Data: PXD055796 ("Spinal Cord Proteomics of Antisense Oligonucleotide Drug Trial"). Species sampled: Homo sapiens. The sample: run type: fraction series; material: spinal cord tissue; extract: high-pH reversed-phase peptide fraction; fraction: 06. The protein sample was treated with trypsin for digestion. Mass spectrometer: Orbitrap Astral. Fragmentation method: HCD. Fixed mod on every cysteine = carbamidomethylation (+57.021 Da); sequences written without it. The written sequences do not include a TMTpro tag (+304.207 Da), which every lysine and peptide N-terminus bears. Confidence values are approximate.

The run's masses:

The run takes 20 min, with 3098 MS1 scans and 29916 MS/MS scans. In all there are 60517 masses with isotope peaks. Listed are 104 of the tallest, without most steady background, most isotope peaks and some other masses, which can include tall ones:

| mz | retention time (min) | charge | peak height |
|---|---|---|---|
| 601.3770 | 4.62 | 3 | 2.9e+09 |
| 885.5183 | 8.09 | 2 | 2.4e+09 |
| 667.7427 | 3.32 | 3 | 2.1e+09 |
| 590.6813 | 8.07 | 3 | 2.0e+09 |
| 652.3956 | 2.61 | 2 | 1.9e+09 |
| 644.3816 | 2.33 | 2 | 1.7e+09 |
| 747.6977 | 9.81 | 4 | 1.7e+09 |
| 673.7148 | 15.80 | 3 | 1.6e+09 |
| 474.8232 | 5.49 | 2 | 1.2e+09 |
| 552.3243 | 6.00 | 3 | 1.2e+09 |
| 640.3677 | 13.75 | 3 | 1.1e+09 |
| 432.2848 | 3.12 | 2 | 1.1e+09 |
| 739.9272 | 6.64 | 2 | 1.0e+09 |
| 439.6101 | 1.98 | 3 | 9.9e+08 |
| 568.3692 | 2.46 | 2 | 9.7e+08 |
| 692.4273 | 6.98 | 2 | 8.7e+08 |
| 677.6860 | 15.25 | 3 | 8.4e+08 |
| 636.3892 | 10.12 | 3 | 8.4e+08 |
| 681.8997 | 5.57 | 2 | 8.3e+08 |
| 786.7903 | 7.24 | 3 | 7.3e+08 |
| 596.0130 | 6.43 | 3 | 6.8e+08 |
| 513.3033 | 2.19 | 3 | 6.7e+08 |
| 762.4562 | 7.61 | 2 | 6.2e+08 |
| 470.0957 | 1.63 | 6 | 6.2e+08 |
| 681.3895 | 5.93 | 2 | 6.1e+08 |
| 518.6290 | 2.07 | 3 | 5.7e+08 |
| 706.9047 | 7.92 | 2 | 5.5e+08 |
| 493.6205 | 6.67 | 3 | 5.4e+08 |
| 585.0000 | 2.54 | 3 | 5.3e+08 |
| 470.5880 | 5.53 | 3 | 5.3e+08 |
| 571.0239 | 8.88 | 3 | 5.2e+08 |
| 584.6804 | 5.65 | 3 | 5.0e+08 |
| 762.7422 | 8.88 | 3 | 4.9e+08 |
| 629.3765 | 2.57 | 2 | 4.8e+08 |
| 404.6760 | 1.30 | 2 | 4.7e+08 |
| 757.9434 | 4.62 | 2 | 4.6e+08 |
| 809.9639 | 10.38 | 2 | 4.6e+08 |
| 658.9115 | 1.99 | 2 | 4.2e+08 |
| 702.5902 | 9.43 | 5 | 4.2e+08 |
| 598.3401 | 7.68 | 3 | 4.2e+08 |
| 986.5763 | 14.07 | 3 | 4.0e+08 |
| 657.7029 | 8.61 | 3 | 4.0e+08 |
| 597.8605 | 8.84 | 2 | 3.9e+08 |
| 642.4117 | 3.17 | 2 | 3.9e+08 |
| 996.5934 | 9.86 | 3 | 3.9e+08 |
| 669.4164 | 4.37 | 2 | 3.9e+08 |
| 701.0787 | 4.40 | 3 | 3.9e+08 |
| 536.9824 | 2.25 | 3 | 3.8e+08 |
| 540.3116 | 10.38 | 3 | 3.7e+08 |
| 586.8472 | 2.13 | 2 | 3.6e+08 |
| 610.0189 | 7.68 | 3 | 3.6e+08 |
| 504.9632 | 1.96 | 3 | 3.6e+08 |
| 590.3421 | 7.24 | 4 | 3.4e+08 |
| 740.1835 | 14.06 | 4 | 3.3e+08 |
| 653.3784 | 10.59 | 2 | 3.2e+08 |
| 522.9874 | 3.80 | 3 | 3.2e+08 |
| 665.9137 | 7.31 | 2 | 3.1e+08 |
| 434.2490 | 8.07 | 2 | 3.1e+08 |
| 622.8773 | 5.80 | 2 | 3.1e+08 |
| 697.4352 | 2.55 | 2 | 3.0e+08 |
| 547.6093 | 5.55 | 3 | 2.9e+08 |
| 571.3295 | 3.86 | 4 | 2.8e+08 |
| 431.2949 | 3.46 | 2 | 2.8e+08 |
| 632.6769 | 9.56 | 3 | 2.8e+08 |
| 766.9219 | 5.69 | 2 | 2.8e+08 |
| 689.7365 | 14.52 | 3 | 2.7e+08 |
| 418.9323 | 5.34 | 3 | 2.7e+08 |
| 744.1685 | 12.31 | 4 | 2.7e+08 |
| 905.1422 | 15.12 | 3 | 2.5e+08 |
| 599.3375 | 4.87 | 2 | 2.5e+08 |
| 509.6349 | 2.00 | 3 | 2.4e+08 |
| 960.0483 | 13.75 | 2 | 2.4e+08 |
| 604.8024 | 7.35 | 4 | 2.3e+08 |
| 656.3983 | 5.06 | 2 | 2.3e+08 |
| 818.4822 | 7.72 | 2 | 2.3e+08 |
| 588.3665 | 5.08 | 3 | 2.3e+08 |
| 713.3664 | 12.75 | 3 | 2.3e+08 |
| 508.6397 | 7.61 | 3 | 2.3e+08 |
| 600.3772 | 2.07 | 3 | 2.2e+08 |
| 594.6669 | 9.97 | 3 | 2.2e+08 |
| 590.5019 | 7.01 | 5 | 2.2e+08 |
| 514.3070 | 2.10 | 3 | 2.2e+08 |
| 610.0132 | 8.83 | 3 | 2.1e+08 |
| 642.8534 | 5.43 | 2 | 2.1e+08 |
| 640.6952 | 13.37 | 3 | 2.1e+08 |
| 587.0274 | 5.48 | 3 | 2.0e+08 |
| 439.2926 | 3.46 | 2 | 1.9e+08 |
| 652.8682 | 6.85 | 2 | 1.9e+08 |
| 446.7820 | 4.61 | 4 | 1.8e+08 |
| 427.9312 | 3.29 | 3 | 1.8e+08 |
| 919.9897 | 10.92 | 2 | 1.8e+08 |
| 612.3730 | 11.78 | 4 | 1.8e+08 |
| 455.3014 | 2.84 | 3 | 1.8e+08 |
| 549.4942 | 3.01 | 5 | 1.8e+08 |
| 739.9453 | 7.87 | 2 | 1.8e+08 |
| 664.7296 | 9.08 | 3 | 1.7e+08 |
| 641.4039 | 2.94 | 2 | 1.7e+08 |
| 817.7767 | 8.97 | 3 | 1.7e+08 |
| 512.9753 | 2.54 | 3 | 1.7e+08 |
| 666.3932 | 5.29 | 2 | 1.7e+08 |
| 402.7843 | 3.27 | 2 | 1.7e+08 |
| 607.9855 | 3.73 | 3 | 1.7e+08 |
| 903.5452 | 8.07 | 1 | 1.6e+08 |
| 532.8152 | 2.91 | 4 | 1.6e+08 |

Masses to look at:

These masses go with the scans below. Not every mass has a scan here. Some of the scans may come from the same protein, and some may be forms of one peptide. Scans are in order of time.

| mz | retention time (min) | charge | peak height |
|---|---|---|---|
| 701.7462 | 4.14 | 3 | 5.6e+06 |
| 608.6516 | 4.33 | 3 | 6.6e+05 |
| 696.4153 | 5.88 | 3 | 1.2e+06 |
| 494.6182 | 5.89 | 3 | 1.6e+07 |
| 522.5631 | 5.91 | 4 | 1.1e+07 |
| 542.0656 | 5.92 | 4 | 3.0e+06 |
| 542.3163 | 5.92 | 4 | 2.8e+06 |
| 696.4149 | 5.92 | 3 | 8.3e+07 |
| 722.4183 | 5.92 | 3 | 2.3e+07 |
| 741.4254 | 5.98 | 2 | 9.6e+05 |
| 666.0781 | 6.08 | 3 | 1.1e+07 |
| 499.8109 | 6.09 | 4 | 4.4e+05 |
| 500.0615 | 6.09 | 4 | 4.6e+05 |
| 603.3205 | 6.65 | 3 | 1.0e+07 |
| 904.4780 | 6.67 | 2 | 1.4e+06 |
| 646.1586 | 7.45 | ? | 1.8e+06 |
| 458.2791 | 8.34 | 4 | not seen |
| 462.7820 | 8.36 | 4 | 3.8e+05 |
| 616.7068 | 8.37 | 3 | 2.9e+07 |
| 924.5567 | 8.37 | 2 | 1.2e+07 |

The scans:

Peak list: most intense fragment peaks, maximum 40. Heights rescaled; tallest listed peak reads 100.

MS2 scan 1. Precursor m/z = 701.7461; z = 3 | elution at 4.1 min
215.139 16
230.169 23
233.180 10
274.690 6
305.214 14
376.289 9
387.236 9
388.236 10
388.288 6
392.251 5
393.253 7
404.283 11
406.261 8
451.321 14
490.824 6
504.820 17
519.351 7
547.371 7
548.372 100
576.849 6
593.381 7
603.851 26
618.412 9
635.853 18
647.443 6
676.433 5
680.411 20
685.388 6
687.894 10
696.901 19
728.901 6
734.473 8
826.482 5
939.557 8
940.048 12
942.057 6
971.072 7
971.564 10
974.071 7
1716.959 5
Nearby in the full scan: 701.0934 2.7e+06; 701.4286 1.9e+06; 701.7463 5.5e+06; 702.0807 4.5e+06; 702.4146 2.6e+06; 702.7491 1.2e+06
Proposed sequence: VKGDM(ox)DVSVPK (high, 99%)
Source protein: Neuroblast differentiation-associated protein AHNAK (AHNAK, Q09666)
Fragment annotation:
  274.690 y2++
  305.214 whole tag
  376.289 a1
  404.283 b1
  451.321 y1
  504.820 b4++
  548.372 y2
  635.853 b6++
  647.443 y3
  680.411 p-CH4SO+++
  685.388 b7++
  728.901 b8++
  734.473 y4

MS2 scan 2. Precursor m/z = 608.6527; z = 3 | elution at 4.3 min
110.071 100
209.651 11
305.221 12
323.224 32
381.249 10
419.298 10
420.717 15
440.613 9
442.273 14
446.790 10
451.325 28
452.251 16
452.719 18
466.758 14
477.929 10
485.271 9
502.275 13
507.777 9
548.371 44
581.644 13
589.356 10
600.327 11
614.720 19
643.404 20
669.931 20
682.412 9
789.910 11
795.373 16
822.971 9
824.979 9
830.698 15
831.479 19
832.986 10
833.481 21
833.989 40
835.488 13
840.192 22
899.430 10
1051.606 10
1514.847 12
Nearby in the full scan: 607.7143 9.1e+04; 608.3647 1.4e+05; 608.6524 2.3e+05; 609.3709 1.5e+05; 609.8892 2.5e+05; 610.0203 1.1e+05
Proposed sequence: M(ox)PDMHVNMPK (fairly high, 85%); other (very low, 15%)
Source protein: Neuroblast differentiation-associated protein AHNAK (AHNAK, Q09666)
Fragment annotation:
  110.071 immonium H
  451.325 y1
  452.251 b1
  548.371 y2
  795.373 b4

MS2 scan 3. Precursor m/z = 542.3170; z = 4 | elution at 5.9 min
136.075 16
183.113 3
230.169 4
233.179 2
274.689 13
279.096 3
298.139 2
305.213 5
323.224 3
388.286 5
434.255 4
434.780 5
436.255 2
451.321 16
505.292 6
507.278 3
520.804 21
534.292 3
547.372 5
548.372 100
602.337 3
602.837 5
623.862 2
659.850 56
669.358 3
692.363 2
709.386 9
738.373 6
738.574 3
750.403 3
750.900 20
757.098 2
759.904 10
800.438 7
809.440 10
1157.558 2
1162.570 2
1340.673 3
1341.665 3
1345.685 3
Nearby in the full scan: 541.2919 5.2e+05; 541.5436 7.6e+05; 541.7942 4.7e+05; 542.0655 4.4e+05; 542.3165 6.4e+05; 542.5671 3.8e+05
Proposed sequence: MKGDYDVTVPK isolated at M+1 (high, 99%)
Source protein: Neuroblast differentiation-associated protein AHNAK (AHNAK, Q09666)
Fragment annotation:
  136.075 immonium Y
  274.689 y2++
  279.096 DY internal
  305.213 whole tag
  434.780 b2++
  436.255 b1
  451.321 y1
  520.804 b4++
  548.372 y2
  602.337 b5++
  602.837 b5++ M+1
  659.850 b6++
  709.386 b7++
  750.900 b8-H2O++
  759.904 b8++
  800.438 b9-H2O++
  809.440 b9++

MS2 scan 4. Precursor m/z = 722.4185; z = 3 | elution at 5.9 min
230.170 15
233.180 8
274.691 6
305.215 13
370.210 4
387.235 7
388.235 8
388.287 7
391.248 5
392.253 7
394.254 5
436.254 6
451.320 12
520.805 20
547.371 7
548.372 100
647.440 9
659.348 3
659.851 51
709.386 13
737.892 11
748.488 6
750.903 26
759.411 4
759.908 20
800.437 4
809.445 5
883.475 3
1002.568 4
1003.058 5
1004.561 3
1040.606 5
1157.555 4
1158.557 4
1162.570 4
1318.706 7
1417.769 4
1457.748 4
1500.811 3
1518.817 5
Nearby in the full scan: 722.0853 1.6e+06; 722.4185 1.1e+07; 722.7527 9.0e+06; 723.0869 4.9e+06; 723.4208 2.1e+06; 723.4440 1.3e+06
Proposed sequence: MKGDYDVTVPK (high, 99%)
Source protein: Neuroblast differentiation-associated protein AHNAK (AHNAK, Q09666)
Fragment annotation:
  274.691 y2++
  305.215 whole tag
  436.254 b1
  451.320 y1
  520.805 b4++
  548.372 y2
  647.440 y3
  659.851 b6++
  709.386 b7++
  748.488 y4
  750.903 b8-H2O++
  759.908 b8++
  800.437 b9-H2O++
  809.445 b9++
  1040.606 b4
  1318.706 b6
  1417.769 b7
  1500.811 b8-H2O
  1518.817 b8

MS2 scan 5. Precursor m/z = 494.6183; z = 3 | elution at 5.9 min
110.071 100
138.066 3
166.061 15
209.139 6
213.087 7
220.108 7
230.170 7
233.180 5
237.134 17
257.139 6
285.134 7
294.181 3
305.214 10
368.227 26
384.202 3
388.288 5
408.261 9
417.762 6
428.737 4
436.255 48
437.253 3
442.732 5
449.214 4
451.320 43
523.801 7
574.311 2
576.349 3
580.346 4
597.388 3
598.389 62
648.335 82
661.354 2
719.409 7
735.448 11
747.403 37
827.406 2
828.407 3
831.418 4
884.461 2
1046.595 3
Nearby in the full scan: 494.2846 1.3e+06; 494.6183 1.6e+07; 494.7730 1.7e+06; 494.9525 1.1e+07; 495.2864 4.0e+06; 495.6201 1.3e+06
Proposed sequence: MPDVHFK (high, 98%)
Source protein: Neuroblast differentiation-associated protein AHNAK (AHNAK, Q09666)
Fragment annotation:
  110.071 immonium H
  209.139 VH-CO internal
  213.087 PD internal
  237.134 VH internal
  257.139 HF-CO internal
  285.134 HF internal
  305.214 whole tag
  368.227 y3++
  384.202 VHF internal
  408.261 a1
  417.762 y4++
  436.255 b1
  442.732 b5++
  449.214 PDVH internal
  451.320 y1
  523.801 y6++
  598.389 y2
  648.335 b3
  719.409 a4
  735.448 y3
  747.403 b4
  884.461 b5
  1046.595 y6

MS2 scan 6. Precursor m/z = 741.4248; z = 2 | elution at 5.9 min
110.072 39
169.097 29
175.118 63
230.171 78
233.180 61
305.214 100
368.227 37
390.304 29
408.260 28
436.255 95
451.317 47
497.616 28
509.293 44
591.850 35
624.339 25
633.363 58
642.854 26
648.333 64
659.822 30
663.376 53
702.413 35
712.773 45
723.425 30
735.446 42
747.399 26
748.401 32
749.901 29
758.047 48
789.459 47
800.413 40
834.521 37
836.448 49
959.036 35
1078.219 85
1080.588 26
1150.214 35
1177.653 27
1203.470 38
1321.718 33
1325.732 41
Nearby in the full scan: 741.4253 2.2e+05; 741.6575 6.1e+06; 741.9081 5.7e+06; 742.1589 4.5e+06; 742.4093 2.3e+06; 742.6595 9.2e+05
Same neutral mass as scan 5, at another charge and at about the same time. Shared peaks include scan 5's b1, b3, b4, y1 and y3.
Proposed sequence: MPDVHFK (fairly high, 95%)
Source protein: Neuroblast differentiation-associated protein AHNAK (AHNAK, Q09666)
Fragment annotation:
  110.072 immonium H
  305.214 whole tag
  408.260 a1
  436.255 b1
  451.317 y1
  648.333 b3
  735.446 y3
  747.399 b4
  834.521 y4

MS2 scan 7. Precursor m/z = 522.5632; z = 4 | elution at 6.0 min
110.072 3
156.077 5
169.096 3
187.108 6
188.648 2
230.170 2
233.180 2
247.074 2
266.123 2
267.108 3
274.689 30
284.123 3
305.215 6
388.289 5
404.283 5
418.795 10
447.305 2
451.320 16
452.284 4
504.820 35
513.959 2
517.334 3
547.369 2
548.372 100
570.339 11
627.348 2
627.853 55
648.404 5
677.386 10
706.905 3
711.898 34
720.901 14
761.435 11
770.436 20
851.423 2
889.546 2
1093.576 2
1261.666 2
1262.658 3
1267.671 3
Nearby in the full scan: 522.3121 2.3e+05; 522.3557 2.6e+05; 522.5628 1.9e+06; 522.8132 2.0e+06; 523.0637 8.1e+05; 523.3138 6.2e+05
Relative to scan 1, this peptide measures about 15.99 Da lighter. Recurring here: that scan's b1, b4++, y1, y2 and y2++. Moved by the same mass, divided by the ion's charge: scan 1's b6++ to 627.853, b7++ to 677.386, b8++ to 720.901.
Proposed sequence: VKGDMDVSVPK (high, 99%)
Source protein: Neuroblast differentiation-associated protein AHNAK (AHNAK, Q09666)
Fragment annotation:
  169.096 VS-H2O internal
  187.108 VS internal
  247.074 DM internal
  274.689 y2++
  305.215 whole tag
  404.283 b1
  418.795 b2++
  447.305 b3++
  451.320 y1
  504.820 b4++
  548.372 y2
  570.339 b5++
  627.853 b6++
  677.386 b7++
  711.898 b8-H2O++
  720.901 b8++
  761.435 b9-H2O++
  770.436 b9++

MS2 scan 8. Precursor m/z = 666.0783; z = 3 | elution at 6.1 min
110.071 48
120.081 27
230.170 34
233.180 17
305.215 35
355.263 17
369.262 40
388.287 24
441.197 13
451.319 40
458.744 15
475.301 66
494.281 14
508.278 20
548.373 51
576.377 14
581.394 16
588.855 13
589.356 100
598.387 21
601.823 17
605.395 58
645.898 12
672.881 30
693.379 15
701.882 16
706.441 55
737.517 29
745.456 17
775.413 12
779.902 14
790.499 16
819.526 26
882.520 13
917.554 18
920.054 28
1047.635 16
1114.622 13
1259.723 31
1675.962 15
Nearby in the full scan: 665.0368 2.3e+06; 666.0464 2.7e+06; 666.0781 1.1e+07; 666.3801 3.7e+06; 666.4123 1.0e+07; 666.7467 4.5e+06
Proposed sequence: KPDIDITGPK (high, 99%)
Source protein: Neuroblast differentiation-associated protein AHNAK (AHNAK, Q09666)
Fragment annotation:
  305.215 whole tag
  369.262 b1++
  441.197 PDID internal
  451.319 y1
  475.301 b3++
  548.373 y2
  589.356 b5++
  605.395 y3
  645.898 b6++
  706.441 y4
  737.517 b1
  819.526 y5
  1047.635 y7
  1259.723 y9

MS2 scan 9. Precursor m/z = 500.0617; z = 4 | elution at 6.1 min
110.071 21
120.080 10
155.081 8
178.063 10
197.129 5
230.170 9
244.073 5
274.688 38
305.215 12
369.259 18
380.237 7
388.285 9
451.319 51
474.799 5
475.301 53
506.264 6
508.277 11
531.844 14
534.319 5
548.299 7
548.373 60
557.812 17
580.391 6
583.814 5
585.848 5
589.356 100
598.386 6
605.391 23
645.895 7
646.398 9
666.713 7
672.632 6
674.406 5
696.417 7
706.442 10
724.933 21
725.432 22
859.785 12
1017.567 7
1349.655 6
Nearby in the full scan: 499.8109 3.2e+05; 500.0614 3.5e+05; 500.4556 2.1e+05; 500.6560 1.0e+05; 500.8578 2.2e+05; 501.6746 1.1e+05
Proposed sequence: KPDIDITGPK isolated at M+1 (high, 99%)
Source protein: Neuroblast differentiation-associated protein AHNAK (AHNAK, Q09666)
Fragment annotation:
  155.081 GP internal
  274.688 y2++
  305.215 whole tag
  369.259 b1++
  451.319 y1
  475.301 b3++
  531.844 b4++
  548.373 y2
  589.356 b5++
  605.391 y3
  645.895 b6++
  646.398 b6++ M+1
  696.417 b7++
  706.442 y4
  724.933 b8++
  725.432 b8++ M+1

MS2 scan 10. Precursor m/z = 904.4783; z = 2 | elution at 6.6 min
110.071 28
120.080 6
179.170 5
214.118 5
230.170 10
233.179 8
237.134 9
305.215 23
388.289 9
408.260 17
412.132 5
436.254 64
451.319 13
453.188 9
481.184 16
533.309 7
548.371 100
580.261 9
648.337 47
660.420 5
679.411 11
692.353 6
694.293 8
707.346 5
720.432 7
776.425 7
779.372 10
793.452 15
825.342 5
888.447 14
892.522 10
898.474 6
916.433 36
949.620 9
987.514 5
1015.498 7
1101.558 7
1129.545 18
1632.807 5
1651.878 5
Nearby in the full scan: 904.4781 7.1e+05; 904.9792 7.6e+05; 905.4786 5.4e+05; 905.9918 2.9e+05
Against scan 2, this peptide measures about 15.99 Da lighter. The peaks in common include that scan's y1 and y2. Moved by the same mass: that scan's b1 to 436.254, b4 to 779.372.
Proposed sequence: MPDMHVNMPK (high, 99%)
Source protein: Neuroblast differentiation-associated protein AHNAK (AHNAK, Q09666)
Fragment annotation:
  110.071 immonium H
  214.118 VN internal
  237.134 HV internal
  305.215 whole tag
  408.260 a1
  436.254 b1
  451.319 y1
  481.184 PDMH internal
  533.309 b2
  548.371 y2
  648.337 b3
  679.411 y3
  694.293 PDMHVN internal
  776.425 y4-NH3
  779.372 b4
  793.452 y4
  892.522 y5
  916.433 b5
  1015.498 b6
  1129.545 b7

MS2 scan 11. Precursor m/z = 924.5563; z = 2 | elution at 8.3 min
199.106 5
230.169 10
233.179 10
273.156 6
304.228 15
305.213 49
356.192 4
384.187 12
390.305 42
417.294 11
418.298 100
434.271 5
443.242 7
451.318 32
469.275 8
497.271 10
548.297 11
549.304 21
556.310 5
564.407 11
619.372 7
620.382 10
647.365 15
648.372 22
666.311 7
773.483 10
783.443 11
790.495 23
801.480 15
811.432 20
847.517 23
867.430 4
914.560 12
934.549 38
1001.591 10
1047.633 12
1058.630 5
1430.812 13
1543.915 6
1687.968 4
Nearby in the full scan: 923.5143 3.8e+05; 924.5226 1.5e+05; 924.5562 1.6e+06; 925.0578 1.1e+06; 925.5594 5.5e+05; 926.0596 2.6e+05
Proposed sequence: LPTGQISGPEIK (high, 99%)
Source protein: Neuroblast differentiation-associated protein AHNAK (AHNAK, Q09666)
Fragment annotation:
  199.106 PT internal
  305.213 whole tag
  384.187 PTGQ internal
  390.305 a1
  418.298 b1
  451.318 y1
  497.271 PTGQI internal
  564.407 y2
  773.483 a5
  790.495 y4
  801.480 b5
  847.517 y5
  914.560 b6
  934.549 y6
  1001.591 b7
  1047.633 y7
  1430.812 y11

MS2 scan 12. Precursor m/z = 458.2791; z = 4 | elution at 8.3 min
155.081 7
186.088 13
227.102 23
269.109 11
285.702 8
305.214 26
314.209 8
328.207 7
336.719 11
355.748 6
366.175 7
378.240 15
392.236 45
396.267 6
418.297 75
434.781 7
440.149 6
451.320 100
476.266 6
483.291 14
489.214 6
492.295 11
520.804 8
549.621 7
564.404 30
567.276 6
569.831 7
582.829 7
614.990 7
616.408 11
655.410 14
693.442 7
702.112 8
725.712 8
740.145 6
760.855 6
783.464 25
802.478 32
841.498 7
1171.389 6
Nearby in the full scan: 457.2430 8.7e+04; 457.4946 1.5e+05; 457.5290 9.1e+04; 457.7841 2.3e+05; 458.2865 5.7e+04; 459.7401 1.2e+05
Against scan 11, this peptide measures about 18.01 Da lighter. Recurring here: scan 11's b1, y1 and y2. Moved by the same mass: that scan's b5 to 783.464.
Proposed sequence: LPT(-h2o)GQISGPEIK (medium, 80%); other (very low, 20%)
Source protein: Neuroblast differentiation-associated protein AHNAK (AHNAK, Q09666), if the peptide is right
Fragment annotation:
  155.081 GP internal
  186.088 GQ internal
  227.102 PE internal
  305.214 whole tag
  366.175 PT(-h2o)GQ internal
  418.297 b1
  451.320 y1
  564.404 y2
  655.410 b4
  693.442 y3
  783.464 b5

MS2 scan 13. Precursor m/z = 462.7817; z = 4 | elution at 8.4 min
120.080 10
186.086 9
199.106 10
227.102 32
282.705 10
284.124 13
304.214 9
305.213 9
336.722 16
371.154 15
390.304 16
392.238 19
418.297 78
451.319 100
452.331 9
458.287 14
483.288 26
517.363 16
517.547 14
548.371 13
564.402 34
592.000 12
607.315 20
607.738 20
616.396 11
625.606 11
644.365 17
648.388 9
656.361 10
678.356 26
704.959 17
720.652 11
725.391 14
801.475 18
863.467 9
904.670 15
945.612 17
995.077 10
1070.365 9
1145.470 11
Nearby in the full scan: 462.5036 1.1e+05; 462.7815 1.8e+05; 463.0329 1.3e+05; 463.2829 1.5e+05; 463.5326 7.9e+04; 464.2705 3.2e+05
Same neutral mass as scan 11, in a different charge state and at about the same time. The peaks in common include scan 11's b1, b5, y1 and y2.
Proposed sequence: LPTGQISGPEIK (fairly high, 90%)
Source protein: Neuroblast differentiation-associated protein AHNAK (AHNAK, Q09666)
Fragment annotation:
  282.705 y2++
  284.124 GPE internal
  305.213 whole tag
  371.154 SGPE internal
  390.304 a1
  418.297 b1
  451.319 y1
  564.402 y2
  616.396 b3
  801.475 b5

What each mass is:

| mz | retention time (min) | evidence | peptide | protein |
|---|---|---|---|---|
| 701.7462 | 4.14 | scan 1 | VKGDM(ox)DVSVPK | AHNAK |
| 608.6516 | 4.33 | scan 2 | M(ox)PDMHVNMPK | AHNAK |
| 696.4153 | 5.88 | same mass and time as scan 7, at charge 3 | VKGDMDVSVPK | AHNAK |
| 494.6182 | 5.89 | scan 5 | MPDVHFK | AHNAK |
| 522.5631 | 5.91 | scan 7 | VKGDMDVSVPK | AHNAK |
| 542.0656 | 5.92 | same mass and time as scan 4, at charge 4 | MKGDYDVTVPK | AHNAK |
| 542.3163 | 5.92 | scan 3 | MKGDYDVTVPK isolated at M+1 | AHNAK |
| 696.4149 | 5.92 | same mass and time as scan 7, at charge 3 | VKGDMDVSVPK | AHNAK |
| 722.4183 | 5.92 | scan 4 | MKGDYDVTVPK | AHNAK |
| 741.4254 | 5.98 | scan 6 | MPDVHFK | AHNAK |
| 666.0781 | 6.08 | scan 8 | KPDIDITGPK | AHNAK |
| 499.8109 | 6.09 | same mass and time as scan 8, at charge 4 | KPDIDITGPK | AHNAK |
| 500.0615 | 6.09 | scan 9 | KPDIDITGPK isolated at M+1 | AHNAK |
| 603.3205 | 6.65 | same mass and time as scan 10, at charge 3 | MPDMHVNMPK | AHNAK |
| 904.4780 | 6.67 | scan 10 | MPDMHVNMPK | AHNAK |
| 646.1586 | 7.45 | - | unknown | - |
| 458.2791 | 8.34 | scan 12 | LPT(-h2o)GQISGPEIK (uncertain) | AHNAK, if the peptide is right |
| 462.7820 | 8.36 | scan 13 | LPTGQISGPEIK | AHNAK |
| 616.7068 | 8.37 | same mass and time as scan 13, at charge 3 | LPTGQISGPEIK | AHNAK |
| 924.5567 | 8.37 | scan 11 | LPTGQISGPEIK | AHNAK |

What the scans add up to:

- Scans 1, 2, 3, 4, 5, 6, 7, 8, 9, 10, 11 and 13: 6 peptides of Neuroblast differentiation-associated protein AHNAK (AHNAK, Q09666). These scans cover residues 1465-1475, 1667-1677, 3283-3292, 3375-3384, 4509-4515 and 5513-5524 of its 5890 residues. Scan 12 may belong here too.